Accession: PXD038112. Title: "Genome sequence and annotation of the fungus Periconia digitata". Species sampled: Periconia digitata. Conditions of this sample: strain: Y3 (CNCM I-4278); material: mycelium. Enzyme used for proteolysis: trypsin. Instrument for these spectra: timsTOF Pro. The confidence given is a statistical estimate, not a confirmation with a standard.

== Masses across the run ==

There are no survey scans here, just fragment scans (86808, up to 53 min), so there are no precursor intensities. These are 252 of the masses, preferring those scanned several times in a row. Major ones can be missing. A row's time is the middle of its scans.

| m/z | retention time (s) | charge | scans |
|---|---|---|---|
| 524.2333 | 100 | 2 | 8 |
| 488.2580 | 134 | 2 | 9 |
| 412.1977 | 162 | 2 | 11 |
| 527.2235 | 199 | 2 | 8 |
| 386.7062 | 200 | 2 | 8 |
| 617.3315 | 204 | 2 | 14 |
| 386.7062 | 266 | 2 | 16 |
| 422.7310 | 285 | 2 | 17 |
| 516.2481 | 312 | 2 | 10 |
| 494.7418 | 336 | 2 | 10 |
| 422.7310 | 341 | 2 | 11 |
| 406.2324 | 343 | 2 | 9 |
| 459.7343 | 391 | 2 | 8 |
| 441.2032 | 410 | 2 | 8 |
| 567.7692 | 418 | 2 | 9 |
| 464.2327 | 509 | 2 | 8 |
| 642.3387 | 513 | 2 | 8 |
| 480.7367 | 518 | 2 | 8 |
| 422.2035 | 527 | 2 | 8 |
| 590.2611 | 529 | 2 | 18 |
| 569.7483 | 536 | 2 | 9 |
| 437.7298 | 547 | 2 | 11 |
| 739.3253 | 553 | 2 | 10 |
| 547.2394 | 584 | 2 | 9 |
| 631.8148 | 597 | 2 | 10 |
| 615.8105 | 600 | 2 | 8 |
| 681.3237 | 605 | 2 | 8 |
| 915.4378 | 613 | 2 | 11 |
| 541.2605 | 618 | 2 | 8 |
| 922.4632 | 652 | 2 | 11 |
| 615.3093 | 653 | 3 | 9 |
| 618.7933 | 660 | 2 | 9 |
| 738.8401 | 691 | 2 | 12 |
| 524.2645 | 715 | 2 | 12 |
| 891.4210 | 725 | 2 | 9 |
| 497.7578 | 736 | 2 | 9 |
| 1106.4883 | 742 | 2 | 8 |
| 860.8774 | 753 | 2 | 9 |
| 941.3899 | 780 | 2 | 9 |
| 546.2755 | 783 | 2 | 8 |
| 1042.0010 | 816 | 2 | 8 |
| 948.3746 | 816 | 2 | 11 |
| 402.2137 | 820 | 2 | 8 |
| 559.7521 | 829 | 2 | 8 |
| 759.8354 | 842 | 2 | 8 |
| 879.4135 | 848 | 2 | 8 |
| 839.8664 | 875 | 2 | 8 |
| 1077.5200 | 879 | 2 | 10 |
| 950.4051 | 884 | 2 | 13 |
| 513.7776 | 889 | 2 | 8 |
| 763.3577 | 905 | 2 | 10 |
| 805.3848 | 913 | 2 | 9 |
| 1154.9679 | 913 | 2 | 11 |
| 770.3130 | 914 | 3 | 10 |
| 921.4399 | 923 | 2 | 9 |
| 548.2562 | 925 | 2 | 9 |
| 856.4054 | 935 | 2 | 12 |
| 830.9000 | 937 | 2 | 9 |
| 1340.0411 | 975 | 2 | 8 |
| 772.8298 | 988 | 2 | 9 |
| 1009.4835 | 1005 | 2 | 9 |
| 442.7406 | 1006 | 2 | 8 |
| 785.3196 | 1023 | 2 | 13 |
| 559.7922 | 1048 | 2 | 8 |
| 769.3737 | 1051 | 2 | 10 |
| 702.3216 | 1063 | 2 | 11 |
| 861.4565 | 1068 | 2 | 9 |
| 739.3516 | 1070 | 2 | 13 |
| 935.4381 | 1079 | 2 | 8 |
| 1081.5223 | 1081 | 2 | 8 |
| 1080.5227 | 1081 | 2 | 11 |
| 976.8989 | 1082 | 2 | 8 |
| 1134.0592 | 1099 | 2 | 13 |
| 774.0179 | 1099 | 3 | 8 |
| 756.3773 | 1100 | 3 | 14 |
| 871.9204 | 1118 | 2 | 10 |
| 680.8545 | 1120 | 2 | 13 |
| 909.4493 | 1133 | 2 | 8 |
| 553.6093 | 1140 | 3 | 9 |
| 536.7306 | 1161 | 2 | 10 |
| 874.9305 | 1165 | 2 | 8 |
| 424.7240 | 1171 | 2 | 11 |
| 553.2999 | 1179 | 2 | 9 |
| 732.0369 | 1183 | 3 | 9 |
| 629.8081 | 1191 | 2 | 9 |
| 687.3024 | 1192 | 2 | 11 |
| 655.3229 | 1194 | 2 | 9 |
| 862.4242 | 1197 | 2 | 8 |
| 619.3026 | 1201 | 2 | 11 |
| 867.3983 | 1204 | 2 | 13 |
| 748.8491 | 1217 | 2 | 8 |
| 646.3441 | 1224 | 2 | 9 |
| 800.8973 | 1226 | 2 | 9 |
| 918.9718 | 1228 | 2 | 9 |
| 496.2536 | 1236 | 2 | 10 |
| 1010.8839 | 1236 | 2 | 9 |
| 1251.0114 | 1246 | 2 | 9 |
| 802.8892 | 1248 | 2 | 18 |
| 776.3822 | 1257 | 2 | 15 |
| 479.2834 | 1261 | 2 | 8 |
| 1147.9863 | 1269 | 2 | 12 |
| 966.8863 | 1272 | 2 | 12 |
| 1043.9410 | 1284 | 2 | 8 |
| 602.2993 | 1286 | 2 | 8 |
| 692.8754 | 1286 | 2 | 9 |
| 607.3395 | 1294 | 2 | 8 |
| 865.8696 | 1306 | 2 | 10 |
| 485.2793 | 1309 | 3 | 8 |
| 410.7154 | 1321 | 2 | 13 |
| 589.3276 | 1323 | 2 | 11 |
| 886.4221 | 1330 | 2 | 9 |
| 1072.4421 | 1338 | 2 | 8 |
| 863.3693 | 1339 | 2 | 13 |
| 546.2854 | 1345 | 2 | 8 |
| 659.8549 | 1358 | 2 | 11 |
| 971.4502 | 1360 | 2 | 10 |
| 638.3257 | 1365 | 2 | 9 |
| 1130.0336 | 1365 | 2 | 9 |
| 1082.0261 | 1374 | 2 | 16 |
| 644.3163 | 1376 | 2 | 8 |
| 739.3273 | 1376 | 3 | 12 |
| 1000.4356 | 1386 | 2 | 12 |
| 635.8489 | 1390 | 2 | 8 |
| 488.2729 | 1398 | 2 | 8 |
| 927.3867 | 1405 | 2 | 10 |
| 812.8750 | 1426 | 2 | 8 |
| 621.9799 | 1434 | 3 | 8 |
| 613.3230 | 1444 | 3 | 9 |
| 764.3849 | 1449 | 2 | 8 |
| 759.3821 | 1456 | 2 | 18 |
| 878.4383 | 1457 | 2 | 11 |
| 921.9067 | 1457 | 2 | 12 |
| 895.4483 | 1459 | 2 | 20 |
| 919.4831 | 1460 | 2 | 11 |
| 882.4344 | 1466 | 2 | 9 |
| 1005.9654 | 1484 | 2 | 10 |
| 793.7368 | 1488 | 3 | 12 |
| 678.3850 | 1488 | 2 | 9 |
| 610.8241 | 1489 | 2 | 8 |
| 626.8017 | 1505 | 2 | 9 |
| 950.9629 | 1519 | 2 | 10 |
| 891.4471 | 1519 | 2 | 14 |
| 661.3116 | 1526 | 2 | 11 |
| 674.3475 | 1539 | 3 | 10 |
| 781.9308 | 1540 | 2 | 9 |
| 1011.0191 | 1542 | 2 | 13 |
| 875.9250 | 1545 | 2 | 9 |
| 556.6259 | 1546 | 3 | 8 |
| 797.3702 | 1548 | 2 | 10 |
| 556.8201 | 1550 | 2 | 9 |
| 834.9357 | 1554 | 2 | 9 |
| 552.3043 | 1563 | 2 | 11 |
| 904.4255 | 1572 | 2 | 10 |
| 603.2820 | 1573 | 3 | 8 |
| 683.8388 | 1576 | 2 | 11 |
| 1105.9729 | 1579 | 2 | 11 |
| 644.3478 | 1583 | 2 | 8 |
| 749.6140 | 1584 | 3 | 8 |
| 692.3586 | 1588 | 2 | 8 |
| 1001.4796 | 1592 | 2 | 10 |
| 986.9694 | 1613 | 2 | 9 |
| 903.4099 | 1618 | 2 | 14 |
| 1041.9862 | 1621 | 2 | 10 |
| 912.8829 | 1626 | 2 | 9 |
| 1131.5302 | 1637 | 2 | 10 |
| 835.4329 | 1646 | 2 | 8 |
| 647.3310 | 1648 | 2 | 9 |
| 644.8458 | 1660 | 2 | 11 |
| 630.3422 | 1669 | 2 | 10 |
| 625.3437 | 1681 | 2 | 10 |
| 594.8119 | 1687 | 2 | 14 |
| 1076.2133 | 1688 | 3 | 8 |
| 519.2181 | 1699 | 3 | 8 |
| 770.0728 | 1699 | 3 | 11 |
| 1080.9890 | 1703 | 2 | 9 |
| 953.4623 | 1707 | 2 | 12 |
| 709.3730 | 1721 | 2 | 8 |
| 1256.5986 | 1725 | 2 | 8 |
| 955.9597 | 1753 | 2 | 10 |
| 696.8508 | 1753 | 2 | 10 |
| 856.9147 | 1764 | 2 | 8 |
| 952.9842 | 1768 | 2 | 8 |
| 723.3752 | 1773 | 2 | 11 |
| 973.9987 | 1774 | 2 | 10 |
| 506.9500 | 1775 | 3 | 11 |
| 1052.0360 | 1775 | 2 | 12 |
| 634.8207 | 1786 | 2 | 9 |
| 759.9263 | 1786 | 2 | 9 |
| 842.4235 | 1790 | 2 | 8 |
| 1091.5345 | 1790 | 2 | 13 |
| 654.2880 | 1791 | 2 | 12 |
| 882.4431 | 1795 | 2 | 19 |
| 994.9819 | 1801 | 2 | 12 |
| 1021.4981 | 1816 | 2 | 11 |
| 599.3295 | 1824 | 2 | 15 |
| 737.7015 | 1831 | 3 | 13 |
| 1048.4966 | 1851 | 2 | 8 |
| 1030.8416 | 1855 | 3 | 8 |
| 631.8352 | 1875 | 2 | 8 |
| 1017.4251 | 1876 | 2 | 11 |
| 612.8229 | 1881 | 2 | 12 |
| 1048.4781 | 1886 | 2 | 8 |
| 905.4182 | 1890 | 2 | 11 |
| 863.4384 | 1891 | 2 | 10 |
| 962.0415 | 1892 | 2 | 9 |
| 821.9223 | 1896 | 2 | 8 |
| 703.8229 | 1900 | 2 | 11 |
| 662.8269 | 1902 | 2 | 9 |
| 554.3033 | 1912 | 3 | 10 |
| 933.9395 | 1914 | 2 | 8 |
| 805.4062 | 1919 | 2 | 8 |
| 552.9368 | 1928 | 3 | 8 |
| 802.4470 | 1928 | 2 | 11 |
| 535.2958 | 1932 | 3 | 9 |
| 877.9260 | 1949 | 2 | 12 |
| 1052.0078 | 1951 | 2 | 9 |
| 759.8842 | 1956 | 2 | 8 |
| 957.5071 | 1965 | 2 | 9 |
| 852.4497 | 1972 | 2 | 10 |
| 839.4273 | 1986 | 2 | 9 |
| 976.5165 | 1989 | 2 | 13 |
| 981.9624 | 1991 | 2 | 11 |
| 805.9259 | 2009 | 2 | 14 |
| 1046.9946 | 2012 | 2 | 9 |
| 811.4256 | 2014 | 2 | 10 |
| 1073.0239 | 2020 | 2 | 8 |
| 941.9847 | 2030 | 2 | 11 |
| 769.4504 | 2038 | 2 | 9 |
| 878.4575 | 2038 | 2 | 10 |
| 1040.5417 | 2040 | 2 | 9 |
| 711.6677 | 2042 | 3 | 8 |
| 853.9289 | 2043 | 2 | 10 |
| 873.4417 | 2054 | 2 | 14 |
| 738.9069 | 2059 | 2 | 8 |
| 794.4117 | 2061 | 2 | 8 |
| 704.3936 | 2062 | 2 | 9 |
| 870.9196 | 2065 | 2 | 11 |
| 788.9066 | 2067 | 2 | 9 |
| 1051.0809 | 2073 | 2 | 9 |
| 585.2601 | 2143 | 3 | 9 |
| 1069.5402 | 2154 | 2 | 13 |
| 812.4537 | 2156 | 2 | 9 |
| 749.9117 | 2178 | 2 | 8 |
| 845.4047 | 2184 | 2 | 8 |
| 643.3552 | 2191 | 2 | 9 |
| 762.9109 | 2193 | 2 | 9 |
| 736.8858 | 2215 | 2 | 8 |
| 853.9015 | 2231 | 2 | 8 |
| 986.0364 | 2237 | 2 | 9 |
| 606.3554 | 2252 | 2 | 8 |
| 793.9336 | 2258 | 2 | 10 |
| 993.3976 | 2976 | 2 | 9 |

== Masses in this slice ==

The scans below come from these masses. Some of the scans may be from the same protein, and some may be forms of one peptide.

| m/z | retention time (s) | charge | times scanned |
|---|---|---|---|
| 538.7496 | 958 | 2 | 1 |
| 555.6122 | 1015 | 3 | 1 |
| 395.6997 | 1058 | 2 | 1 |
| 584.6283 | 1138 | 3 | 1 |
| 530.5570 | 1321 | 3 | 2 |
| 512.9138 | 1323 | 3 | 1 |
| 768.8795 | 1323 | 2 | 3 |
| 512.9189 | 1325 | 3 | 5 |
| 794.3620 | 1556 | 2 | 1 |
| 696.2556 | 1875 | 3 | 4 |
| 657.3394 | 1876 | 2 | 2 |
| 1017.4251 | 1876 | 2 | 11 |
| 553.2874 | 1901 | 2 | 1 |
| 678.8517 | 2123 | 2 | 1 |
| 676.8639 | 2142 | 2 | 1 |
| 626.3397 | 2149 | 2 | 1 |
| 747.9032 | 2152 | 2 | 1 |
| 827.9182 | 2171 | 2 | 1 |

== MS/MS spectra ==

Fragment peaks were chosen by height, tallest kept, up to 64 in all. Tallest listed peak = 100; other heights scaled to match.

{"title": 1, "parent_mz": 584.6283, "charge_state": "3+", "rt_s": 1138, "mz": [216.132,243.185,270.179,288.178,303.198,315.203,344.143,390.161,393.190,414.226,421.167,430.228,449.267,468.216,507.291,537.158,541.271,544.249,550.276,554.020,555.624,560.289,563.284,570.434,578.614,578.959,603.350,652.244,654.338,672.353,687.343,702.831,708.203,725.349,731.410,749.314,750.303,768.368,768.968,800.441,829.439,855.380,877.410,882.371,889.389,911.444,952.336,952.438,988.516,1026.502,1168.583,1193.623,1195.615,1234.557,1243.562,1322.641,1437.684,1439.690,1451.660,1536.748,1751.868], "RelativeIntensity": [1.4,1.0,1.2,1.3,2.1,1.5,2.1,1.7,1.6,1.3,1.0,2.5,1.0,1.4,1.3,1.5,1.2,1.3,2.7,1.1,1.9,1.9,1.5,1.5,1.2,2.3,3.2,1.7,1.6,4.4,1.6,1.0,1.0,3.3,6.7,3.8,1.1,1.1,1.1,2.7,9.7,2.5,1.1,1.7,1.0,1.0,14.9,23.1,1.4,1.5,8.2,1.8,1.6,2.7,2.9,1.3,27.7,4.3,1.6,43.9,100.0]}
Proposed sequence: SKVDELKPEYMEVGK
Confidence in the match: near certain, 99%
Peaks accounted for:
  216.13 b2
  303.20 y3
  315.20 b3
  344.14 int VDE
  390.16 int PEY
  414.23 y4-H2O
  430.23 b4
  468.22 y8-NH3 2+
  541.27 b5-H2O
  555.62 y14 3+
  563.28 y5
  578.96 prec-NH3 3+
  654.34 b6-H2O
  672.35 b6
  725.35 b12 2+
  749.31 int PEYMEV
  800.44 b7
  855.38 y7
  952.44 y8
  1193.62 y10
  1322.64 y11
  1437.68 y12
  1536.75 y13
  1751.87 prec

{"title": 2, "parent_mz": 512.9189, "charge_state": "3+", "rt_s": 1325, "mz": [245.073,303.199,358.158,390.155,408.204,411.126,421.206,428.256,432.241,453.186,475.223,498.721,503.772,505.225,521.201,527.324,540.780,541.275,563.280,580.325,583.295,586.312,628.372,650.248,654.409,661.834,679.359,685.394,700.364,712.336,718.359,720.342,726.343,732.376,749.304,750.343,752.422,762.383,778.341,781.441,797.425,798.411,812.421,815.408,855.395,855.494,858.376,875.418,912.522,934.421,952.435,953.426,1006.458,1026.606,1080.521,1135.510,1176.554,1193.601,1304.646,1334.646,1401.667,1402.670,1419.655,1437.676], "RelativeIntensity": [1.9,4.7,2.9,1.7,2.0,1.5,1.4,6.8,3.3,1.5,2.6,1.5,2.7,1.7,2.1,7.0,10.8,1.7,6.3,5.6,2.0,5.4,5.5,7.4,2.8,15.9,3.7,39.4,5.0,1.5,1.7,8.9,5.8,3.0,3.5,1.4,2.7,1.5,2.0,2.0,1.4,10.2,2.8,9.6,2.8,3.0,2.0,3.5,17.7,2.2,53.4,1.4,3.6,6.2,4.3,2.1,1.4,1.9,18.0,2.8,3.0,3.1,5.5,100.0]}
Compared with scan 1, this peptide measures about 215.13 Da lighter. Shared peaks include scan 1's y3, y5, y7, y8, y10 and y12.
Proposed sequence: VDELKPEYMEVGK
Confidence in the match: near certain, 99%
Peaks accounted for:
  245.07 int DE
  303.20 y3
  358.16 int DEL
  432.24 y4
  521.20 int PEYM
  563.28 y5
  661.83 y11 2+
  726.34 y6
  855.40 y7
  934.42 y8-H2O
  952.44 y8
  1080.52 y9
  1193.60 y10
  1304.65 y11-H2O
  1419.66 y12-H2O
  1437.68 y12

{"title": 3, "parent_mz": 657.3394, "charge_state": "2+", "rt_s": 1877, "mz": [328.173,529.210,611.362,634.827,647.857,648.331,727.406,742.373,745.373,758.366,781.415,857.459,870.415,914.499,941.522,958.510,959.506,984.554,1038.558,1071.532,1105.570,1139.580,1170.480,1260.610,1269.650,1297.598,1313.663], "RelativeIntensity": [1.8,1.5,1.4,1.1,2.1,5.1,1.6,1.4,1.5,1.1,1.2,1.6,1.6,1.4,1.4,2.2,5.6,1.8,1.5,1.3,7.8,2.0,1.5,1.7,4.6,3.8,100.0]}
Proposed sequence: AHFTLNWPTAR
Confidence in the match: likely, 80%
Other contenders: something unlisted - long shot, 20%
Peaks accounted for:
  328.17 a3
  648.33 prec-H2O 2+
  857.46 y7
  870.42 b7
  958.51 y8
  1105.57 y9
  1139.58 b10
  1313.66 prec

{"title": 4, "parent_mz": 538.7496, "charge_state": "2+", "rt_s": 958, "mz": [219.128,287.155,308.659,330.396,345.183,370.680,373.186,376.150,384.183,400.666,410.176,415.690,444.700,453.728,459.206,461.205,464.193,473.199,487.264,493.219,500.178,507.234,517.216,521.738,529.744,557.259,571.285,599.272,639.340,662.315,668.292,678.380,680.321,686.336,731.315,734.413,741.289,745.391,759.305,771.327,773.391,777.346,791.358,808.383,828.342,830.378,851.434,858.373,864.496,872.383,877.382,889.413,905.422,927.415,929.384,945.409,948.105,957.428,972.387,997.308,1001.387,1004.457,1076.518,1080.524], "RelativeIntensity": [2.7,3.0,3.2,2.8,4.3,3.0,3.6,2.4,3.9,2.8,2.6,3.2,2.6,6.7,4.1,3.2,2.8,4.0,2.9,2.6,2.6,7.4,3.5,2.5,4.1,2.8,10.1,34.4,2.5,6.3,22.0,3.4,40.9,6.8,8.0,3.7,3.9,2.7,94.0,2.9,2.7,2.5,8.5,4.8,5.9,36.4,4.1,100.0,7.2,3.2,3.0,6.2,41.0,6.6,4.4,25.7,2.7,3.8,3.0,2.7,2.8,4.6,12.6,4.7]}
Proposed sequence: SREPEC[+57.0215]VSL
Confidence in the match: very likely, 90%
Peaks accounted for:
  345.18 a3
  373.19 b3
  464.19 b8-H2O 2+
  473.20 b8 2+
  529.74 prec-H2O 2+
  599.27 b5
  731.32 a6
  741.29 b6-H2O
  759.31 b6
  830.38 a7
  858.37 b7
  927.42 b8-H2O
  945.41 b8

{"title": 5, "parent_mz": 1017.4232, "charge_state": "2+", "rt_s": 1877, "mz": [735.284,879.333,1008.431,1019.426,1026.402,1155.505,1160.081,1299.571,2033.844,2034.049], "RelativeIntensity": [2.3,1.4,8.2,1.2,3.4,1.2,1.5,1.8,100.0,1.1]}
Proposed sequence: GFDDTQAGSFPC[+57.0215]GGFDEVK
Confidence in the match: toss-up, 60%
Other contenders: something unlisted - toss-up, 40%
Peaks accounted for:
  735.28 b7
  879.33 b9
  1008.43 y9
  1026.40 b10
  1155.51 y10

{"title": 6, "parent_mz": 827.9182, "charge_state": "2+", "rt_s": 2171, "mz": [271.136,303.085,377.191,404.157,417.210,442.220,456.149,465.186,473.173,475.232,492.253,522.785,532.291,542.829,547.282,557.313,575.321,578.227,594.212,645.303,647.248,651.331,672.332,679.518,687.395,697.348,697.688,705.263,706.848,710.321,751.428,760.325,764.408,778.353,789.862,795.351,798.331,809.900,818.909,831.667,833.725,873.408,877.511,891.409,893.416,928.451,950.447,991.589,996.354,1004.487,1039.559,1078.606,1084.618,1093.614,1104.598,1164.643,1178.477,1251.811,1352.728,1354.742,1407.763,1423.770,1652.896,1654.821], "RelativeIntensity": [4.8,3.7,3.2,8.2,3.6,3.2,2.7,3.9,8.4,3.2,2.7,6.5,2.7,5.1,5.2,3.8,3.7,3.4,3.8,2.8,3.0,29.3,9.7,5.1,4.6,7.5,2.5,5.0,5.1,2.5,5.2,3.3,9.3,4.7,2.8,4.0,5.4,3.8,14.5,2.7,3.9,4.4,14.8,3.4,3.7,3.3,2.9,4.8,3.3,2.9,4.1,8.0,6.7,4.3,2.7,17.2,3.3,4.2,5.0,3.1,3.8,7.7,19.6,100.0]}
Proposed sequence: C[+57.0215]AATSSSIIIFDLEK
Confidence in the match: near certain, 99%
Peaks accounted for:
  404.16 b4
  473.17 b5-H2O
  578.23 b6
  647.25 b7-H2O
  651.33 y5
  760.33 b8-H2O
  764.41 y6
  778.35 b8
  818.91 prec-H2O 2+
  873.41 b9-H2O
  877.51 y7
  891.41 b9
  1164.64 y10
  1352.73 y12
  1423.77 y13
  1654.82 prec

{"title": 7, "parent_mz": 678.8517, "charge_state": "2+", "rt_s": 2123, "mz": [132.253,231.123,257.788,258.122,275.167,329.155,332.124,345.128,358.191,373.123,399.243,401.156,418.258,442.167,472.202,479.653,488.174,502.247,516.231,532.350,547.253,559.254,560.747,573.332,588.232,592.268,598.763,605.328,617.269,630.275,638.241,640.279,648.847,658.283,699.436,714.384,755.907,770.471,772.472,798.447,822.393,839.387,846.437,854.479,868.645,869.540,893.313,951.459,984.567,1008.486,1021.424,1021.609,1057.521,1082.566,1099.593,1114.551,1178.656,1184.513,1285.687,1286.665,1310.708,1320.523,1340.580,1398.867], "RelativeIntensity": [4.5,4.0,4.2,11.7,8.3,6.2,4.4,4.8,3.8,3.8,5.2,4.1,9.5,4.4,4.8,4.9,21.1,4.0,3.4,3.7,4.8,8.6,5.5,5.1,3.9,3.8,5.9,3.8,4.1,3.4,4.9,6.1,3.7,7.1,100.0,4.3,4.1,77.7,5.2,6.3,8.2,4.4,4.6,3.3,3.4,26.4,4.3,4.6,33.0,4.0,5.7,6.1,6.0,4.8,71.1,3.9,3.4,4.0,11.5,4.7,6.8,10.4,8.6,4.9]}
Proposed sequence: AWDDVAPALSALK
Confidence in the match: near certain, 99%
Peaks accounted for:
  258.12 b2
  488.17 b4
  658.28 b6
  699.44 y7
  770.47 y8
  869.54 y9
  984.57 y10
  1082.57 y11-NH3
  1099.59 y11

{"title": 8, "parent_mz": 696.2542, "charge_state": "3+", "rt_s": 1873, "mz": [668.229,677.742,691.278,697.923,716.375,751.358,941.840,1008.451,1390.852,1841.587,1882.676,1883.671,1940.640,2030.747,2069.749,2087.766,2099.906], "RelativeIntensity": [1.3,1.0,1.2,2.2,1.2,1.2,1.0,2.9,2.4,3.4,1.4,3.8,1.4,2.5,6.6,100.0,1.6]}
Proposed sequence: GFDDTQAGSFPC[+57.0215]GGFDEVK with an iron(III) ion in place of three protons (+52.911 Da) (unlocalised)
Confidence in the match: toss-up, 40%
Other contenders: something unlisted - toss-up, 60%
Peaks accounted for:
  751.36 y7
  941.84 y17 2+
  1008.45 y9
  1841.59 b17
  1882.68 y17
  1940.64 b18

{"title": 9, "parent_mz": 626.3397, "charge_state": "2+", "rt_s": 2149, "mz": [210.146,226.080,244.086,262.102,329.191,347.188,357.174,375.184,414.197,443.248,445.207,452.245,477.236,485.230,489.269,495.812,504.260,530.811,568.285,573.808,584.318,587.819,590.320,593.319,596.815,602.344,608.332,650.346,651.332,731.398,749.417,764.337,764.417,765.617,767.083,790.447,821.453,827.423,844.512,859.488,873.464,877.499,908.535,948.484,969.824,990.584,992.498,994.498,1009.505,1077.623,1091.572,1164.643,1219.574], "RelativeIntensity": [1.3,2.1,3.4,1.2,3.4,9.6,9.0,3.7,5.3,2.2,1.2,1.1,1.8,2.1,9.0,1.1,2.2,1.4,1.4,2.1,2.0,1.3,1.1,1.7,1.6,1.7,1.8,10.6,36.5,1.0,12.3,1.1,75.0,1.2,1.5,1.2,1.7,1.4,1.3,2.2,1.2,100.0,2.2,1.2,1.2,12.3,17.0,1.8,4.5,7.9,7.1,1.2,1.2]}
Compared with scan 6, the neutral mass is about 403.16 Da lighter. Shared peaks include scan 6's y5, y6, y7 and y10.
Proposed sequence: SSSIIIFDLEK
Confidence in the match: near certain, 99%
Peaks accounted for:
  262.10 b3
  347.19 a4
  357.17 b4-H2O
  375.18 b4
  489.27 int IIFD
  504.26 y4
  651.33 y5
  764.42 y6
  859.49 y7-H2O
  877.50 y7
  990.58 y8
  1077.62 y9
  1164.64 y10

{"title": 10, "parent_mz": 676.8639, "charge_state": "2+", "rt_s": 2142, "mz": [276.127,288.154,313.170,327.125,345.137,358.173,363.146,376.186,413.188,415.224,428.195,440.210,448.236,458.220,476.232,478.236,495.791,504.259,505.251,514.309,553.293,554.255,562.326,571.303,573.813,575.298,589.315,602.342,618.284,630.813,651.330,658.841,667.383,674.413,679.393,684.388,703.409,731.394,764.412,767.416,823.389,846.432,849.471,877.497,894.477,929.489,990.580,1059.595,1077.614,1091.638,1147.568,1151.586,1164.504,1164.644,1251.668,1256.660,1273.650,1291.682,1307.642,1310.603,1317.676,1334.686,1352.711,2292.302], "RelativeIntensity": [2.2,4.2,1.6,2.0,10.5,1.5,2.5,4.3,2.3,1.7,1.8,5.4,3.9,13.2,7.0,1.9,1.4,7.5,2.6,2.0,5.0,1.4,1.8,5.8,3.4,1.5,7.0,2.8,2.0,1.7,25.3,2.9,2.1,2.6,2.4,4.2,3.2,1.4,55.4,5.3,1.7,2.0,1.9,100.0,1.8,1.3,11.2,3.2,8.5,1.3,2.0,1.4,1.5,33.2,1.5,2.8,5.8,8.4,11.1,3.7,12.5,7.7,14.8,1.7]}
Compared with scan 9, this peptide measures about 101.05 Da heavier. Recurring here: scan 9's y4, y5, y6, y7, y8, y9 and y10. Moved by the same mass: that scan's b3 to 363.15 (b4 here), b4 to 476.23 (b5 here).
Proposed sequence: TSSSIIIFDLEK
Confidence in the match: near certain, 99%
Peaks accounted for:
  288.15 int SSI
  345.14 b4-H2O
  363.15 b4
  376.19 int IFD
  448.24 a5
  458.22 b5-H2O
  476.23 b5
  495.79 y8 2+
  504.26 y4
  571.30 b6-H2O
  573.81 y10-H2O 2+
  589.32 b6
  651.33 y5
  684.39 b7-H2O
  764.41 y6
  849.47 b8
  877.50 y7
  990.58 y8
  1059.60 y9-H2O
  1077.61 y9
  1164.64 y10
  1251.67 y11

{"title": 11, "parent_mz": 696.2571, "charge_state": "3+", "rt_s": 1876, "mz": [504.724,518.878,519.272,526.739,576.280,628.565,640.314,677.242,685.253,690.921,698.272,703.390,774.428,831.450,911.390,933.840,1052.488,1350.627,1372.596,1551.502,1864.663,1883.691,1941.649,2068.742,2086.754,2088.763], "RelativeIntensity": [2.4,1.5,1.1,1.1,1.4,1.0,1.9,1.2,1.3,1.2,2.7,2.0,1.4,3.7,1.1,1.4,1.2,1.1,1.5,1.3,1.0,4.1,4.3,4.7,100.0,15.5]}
Proposed sequence: GFDDTQAGSFPC[+57.0215]GGFDEVK with an iron(III) ion in place of three protons (+52.911 Da) (unlocalised)
Confidence in the match: toss-up, 40%
Other contenders: something unlisted - toss-up, 60%
Peaks accounted for:
  504.72 y9 2+
  911.39 y8
  1864.66 y17-H2O
  2086.75 prec

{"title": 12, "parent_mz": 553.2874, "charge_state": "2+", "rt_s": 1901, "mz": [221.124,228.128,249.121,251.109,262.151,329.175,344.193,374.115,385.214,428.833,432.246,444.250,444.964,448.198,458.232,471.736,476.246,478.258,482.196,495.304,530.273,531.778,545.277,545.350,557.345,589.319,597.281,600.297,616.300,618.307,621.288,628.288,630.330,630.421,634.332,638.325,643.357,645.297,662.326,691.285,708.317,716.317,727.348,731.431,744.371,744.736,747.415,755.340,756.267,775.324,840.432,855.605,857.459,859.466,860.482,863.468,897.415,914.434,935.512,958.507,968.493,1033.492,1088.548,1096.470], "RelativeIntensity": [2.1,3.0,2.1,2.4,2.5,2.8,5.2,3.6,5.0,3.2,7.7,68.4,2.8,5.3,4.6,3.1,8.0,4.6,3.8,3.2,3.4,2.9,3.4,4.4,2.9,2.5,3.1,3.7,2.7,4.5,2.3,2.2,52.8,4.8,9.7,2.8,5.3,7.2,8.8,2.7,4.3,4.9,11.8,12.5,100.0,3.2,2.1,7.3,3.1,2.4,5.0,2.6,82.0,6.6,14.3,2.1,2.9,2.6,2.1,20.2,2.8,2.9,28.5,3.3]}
Proposed sequence: FTLNWPTAR
Confidence in the match: near certain, 99%
Peaks accounted for:
  221.12 a2
  249.12 b2
  344.19 b3-H2O
  444.25 y4
  458.23 b4-H2O
  476.25 b4
  630.33 y5
  634.33 a5
  645.30 b5-NH3
  662.33 b5
  727.35 y6-NH3
  744.37 y6
  840.43 y7-NH3
  857.46 y7
  914.43 b8-NH3
  958.51 y8

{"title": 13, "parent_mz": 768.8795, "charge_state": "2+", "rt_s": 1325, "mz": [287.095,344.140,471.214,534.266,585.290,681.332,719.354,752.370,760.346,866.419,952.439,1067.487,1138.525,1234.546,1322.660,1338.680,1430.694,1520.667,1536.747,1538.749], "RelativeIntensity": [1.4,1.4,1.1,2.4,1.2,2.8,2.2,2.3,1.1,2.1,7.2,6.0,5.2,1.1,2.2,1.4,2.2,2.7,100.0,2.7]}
Proposed sequence: VDELKPEYMEVGK
Confidence in the match: very likely, 90%
Peaks accounted for:
  344.14 b3
  719.35 y12 2+
  952.44 y8
  1234.55 b10
  1322.66 y11
  1536.75 prec
Likely also present: GNDLANSNAFGMAQK [z=2] - b3 287.10, b5 471.21, y5 534.27, y6 681.33, y7 752.37, y8 866.42, y10 1067.49, y11 1138.53

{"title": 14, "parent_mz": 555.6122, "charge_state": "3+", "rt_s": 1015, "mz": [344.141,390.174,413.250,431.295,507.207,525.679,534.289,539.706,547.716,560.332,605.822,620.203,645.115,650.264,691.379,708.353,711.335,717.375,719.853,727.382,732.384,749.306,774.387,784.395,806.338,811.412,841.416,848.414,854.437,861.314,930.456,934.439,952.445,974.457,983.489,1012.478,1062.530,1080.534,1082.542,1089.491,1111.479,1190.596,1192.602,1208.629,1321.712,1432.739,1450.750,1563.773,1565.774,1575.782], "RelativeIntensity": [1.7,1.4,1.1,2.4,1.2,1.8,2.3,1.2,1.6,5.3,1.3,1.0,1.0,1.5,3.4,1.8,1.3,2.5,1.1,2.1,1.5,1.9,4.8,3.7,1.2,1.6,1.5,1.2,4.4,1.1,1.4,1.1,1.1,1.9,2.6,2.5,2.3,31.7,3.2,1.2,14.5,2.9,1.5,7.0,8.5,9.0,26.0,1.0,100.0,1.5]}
Against scan 2, this peptide measures about 128.08 Da heavier. Moved by the same mass: that scan's y4 to 560.33 (y5 here), y6 to 854.44 (y7 here), y7 to 983.49 (y8 here), y8 to 1080.53 (y9 here), y12 to 1565.77 (y13 here).
Proposed sequence: VDELKPEYMEVGKK
Confidence in the match: very likely, 90%
Peaks accounted for:
  344.14 b3
  431.30 y4
  560.33 y5
  691.38 y6
  717.38 y12-NH3 2+
  774.39 y13-H2O 2+
  811.41 b7
  854.44 y7
  983.49 y8
  1062.53 y9-H2O
  1080.53 y9
  1208.63 y10
  1321.71 y11
  1432.74 y12-H2O
  1450.75 y12
  1565.77 y13

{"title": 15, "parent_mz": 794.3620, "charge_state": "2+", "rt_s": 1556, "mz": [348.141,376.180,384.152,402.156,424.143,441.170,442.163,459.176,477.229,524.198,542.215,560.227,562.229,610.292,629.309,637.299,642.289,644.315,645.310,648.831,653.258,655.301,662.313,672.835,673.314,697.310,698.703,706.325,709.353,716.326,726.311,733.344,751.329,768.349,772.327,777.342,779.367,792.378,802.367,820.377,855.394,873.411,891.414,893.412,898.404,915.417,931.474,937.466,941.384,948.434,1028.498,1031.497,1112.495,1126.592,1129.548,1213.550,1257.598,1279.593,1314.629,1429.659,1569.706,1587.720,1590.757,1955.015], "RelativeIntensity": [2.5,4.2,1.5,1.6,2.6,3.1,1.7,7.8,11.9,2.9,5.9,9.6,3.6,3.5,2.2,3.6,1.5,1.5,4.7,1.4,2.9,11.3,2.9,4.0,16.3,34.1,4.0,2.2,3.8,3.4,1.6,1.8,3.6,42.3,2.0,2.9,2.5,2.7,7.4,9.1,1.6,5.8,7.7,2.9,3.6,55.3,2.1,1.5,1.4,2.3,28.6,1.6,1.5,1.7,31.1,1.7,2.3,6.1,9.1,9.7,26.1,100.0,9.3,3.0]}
Proposed sequence: SADGQTLFAGYTDNK
Confidence in the match: near certain, 99%
Peaks accounted for:
  376.18 y3
  402.16 int DGQT
  441.17 b5-H2O
  459.18 b5
  477.23 y4
  542.22 b6-H2O
  560.23 b6
  629.31 y11 2+
  655.30 b7-H2O
  673.31 b7
  697.31 y6
  706.33 y13-H2O 2+
  751.33 y7-NH3
  768.35 y7
  792.38 a8
  802.37 b8-H2O
  820.38 b8
  873.41 b9-H2O
  891.41 b9
  915.42 y8
  948.43 b10
  1028.50 y9
  1129.55 y10
  1257.60 y11
  1314.63 y12
  1429.66 y13
  1587.72 prec

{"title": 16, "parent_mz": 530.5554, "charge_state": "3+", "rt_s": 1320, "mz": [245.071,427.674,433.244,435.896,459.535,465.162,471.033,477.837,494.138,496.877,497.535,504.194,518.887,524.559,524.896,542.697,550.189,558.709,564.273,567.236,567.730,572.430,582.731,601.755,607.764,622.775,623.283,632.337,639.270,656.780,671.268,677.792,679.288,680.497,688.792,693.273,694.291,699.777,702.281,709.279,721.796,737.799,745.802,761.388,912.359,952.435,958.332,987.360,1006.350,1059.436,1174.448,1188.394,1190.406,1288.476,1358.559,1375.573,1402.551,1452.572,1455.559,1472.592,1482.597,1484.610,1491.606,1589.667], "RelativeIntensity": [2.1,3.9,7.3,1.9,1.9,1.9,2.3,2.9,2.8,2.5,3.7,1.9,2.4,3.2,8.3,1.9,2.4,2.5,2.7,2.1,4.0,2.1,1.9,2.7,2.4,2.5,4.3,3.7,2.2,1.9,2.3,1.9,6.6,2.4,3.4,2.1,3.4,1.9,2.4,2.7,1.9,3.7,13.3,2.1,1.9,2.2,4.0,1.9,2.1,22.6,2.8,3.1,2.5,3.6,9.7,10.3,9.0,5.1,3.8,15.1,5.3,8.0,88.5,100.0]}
Proposed sequence: VDELKPEYMEVGK with an iron(III) ion in place of three protons (+52.911 Da); the site is not settled
Confidence in the match: long shot, 30%
Other contenders: something unlisted - likely, 70%
Peaks accounted for:
  524.56 prec-H2O 3+
  524.90 prec-NH3 3+
  558.71 y9-NH3 2+
  567.24 y9 2+
  679.29 y11-H2O 2+
  745.80 y12 2+
  987.36 y8-H2O
  1358.56 y11-NH3
  1375.57 y11
  1472.59 y12-H2O
  1589.67 prec

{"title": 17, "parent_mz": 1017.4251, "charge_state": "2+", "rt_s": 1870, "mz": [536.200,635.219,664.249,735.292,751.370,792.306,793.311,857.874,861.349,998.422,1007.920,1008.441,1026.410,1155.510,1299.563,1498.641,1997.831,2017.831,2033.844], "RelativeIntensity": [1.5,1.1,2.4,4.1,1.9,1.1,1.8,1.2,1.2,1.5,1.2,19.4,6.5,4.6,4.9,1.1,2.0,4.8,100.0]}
Proposed sequence: GFDDTQAGSFPC[+57.0215]GGFDEVK
Confidence in the match: very likely, 90%
Peaks accounted for:
  536.20 b5
  664.25 b6
  735.29 b7
  751.37 y7
  792.31 b8
  857.87 y16 2+
  861.35 b9-H2O
  998.42 a10
  1008.44 y9
  1026.41 b10
  1155.51 y10
  1299.56 y12
  1498.64 y14
  2033.84 prec

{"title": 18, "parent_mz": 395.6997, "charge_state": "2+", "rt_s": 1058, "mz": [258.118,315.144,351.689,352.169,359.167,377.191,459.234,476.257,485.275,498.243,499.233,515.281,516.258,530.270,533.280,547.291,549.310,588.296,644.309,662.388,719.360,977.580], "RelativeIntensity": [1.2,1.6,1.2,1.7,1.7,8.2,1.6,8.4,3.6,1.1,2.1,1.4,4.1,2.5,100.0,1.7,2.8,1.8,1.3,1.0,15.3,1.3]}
Proposed sequence: AWGVMAR
Confidence in the match: near certain, 99%
Peaks accounted for:
  258.12 b2
  315.14 b3
  377.19 y3
  459.23 y4-NH3
  476.26 y4
  516.26 y5-NH3
  533.28 y5
  719.36 y6

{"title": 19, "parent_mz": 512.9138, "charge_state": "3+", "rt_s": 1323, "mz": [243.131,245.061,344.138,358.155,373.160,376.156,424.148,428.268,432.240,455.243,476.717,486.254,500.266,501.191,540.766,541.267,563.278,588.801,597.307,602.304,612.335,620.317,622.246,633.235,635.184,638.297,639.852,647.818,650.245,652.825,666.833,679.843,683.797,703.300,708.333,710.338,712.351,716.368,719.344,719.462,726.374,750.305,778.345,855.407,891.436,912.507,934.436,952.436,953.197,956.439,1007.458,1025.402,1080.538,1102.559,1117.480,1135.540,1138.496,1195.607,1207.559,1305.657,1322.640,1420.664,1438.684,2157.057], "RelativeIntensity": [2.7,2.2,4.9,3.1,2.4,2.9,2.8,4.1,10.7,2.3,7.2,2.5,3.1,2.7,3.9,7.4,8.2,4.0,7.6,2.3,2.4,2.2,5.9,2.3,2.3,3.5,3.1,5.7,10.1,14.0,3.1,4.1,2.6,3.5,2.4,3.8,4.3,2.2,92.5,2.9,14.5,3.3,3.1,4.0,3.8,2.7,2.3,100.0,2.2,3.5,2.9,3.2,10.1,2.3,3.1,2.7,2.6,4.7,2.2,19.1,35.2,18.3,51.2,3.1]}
The same precursor as scan 2 and at about the same time. Shared peaks include scan 2's y4, y5, y8 and y9.
Proposed sequence: VDELKPEYMEVGK
Confidence in the match: very likely, 90%
Peaks accounted for:
  243.13 int EL
  344.14 b3
  358.16 int DEL
  424.15 int EYM
  432.24 y4
  476.72 y8 2+
  540.77 y9 2+
  563.28 y5
  588.80 y10-NH3 2+
  597.31 y10 2+
  650.25 int PEYME
  652.83 y11-H2O 2+
  708.33 y6-H2O
  710.34 y12-H2O 2+
  719.34 y12 2+
  934.44 y8-H2O
  952.44 y8
  1080.54 y9
  1322.64 y11
  1420.66 y12-NH3

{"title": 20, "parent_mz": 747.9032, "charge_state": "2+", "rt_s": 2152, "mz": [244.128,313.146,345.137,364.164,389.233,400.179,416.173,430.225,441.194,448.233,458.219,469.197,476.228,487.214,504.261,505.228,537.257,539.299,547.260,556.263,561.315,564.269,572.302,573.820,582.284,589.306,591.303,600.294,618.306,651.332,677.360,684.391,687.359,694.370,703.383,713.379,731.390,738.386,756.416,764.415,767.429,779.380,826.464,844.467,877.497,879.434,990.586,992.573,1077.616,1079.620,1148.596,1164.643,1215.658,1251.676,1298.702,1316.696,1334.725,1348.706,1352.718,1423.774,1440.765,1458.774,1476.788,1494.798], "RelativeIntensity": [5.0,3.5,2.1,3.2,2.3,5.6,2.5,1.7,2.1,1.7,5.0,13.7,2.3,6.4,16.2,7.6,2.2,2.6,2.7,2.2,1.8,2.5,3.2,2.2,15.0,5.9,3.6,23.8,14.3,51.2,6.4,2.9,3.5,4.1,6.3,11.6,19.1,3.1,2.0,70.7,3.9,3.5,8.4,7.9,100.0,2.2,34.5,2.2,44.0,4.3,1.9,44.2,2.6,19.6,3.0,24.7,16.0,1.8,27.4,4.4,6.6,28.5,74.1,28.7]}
Relative to scan 10, the neutral mass is about 142.08 Da heavier. The peaks in common include that scan's y4, y5, y6, y7, y8, y9, y10 and y11. Moved by the same mass: scan 10's b4 to 505.23 (b6 here), b5 to 618.31 (b7 here), b6 to 731.39 (b8 here).
Proposed sequence: AATSSSIIIFDLEK
Confidence in the match: near certain, 99%
Peaks accounted for:
  244.13 b3
  313.15 b4-H2O
  389.23 y3
  400.18 b5-H2O
  487.21 b6-H2O
  504.26 y4
  505.23 b6
  573.82 y10-H2O 2+
  600.29 b7-H2O
  618.31 b7
  651.33 y5
  703.38 y13-H2O 2+
  713.38 b8-H2O
  731.39 b8
  764.42 y6
  826.46 b9-H2O
  844.47 b9
  877.50 y7
  990.59 y8
  1077.62 y9
  1164.64 y10
  1251.68 y11
  1334.73 y12-H2O
  1348.71 b13
  1352.72 y12
  1423.77 y13
  1494.80 prec

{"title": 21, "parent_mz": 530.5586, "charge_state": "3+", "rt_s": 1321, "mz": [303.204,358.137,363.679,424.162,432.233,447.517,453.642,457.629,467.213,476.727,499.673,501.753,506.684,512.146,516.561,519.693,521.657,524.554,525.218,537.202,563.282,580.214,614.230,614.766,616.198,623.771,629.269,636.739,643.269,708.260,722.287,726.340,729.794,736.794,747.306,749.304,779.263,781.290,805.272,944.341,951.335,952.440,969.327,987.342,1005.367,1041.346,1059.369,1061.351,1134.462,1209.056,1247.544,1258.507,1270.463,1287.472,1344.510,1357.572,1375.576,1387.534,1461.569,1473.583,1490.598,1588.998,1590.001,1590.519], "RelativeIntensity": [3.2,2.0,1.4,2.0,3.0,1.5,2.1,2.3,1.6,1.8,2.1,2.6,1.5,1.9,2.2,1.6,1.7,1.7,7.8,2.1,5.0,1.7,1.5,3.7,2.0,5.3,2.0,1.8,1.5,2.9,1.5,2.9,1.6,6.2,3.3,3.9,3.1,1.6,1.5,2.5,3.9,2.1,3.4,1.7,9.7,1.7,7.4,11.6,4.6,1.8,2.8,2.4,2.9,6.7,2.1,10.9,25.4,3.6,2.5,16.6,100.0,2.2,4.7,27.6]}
Against scan 13, the neutral mass is about 52.91 Da heavier. Moved by the same mass: scan 13's b10 to 1287.47, y8 to 1005.37, y11 to 1375.58.
Proposed sequence: VDELKPEYMEVGK, carrying an iron(III) ion in place of three protons (+52.911 Da) at an undetermined site
Confidence in the match: very likely, 90%
Peaks accounted for:
  303.20 y3
  363.68 y6 2+
  424.16 b7-NH3 2+
  524.55 prec-H2O 3+
  563.28 y5
  614.77 y10-H2O 2+
  623.77 y10 2+
  722.29 b12 2+
  726.34 y6
  736.79 y12-H2O 2+
  987.34 y8-H2O
  1005.37 y8
  1270.46 b10-NH3
  1287.47 b10
  1357.57 y11-H2O
  1375.58 y11
  1473.58 y12-NH3
  1490.60 y12

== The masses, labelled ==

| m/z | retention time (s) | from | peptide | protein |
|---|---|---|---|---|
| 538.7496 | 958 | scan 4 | SREPEC[+57.0215]VSL | Guanine nucleotide-binding protein subunit beta-like protein (A0A9W4U5K9) |
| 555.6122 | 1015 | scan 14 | VDELKPEYMEVGKK | Guanine nucleotide-binding protein subunit beta-like protein (A0A9W4U5K9) |
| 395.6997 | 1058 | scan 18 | AWGVMAR | Guanine nucleotide-binding protein subunit beta-like protein (A0A9W4U5K9) |
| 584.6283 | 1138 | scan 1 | SKVDELKPEYMEVGK | Guanine nucleotide-binding protein subunit beta-like protein (A0A9W4U5K9) |
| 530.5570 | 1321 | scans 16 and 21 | VDELKPEYMEVGK and an iron(III) ion in place of three protons (+52.911 Da), position not fixed by the fragments | Guanine nucleotide-binding protein subunit beta-like protein (A0A9W4U5K9) |
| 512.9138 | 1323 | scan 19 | VDELKPEYMEVGK | Guanine nucleotide-binding protein subunit beta-like protein (A0A9W4U5K9) |
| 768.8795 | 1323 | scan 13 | VDELKPEYMEVGK | Guanine nucleotide-binding protein subunit beta-like protein (A0A9W4U5K9) |
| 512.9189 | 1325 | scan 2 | VDELKPEYMEVGK | Guanine nucleotide-binding protein subunit beta-like protein (A0A9W4U5K9) |
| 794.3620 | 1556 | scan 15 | SADGQTLFAGYTDNK | Guanine nucleotide-binding protein subunit beta-like protein (A0A9W4U5K9) |
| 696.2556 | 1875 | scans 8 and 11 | GFDDTQAGSFPC[+57.0215]GGFDEVK + an iron(III) ion in place of three protons (+52.911 Da) (site open) (only a guess) | Copper acquisition factor BIM1-like domain-containing protein (A0A9W4XY85), if the peptide is right |
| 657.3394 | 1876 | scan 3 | AHFTLNWPTAR (uncertain) | Copper acquisition factor BIM1-like domain-containing protein (A0A9W4XY85), if the peptide is right |
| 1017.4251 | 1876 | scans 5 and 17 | GFDDTQAGSFPC[+57.0215]GGFDEVK | Copper acquisition factor BIM1-like domain-containing protein (A0A9W4XY85) |
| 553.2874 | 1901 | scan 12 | FTLNWPTAR | Copper acquisition factor BIM1-like domain-containing protein (A0A9W4XY85) |
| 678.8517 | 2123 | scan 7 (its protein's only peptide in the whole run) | AWDDVAPALSALK | Haloacid dehalogenase (A0A9W4UW57) (rests on one peptide) |
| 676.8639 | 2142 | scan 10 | TSSSIIIFDLEK | Guanine nucleotide-binding protein subunit beta-like protein (A0A9W4U5K9) |
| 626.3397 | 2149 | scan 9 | SSSIIIFDLEK | Guanine nucleotide-binding protein subunit beta-like protein (A0A9W4U5K9) |
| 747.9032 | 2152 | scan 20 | AATSSSIIIFDLEK | Guanine nucleotide-binding protein subunit beta-like protein (A0A9W4U5K9) |
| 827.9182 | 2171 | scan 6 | C[+57.0215]AATSSSIIIFDLEK | Guanine nucleotide-binding protein subunit beta-like protein (A0A9W4U5K9) |

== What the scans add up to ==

- Scans 1, 2, 4, 6, 9, 10, 13, 14, 15, 18, 19, 20 and 21: 10 peptides of Guanine nucleotide-binding protein subunit beta-like protein (PDIGIT_LOCUS3301, A0A9W4U5K9). These scans cover residues 249-263, 265-289, 292-306 and 309-315 of its 316 residues. Scan 16 may belong here too.
- Scans 12 and 17: 2 peptides of Copper acquisition factor BIM1-like domain-containing protein (PDIGIT_LOCUS12399, A0A9W4XY85). These scans cover residues 19-46 of its 213 residues. Scans 3, 5, 8 and 11 may belong here too.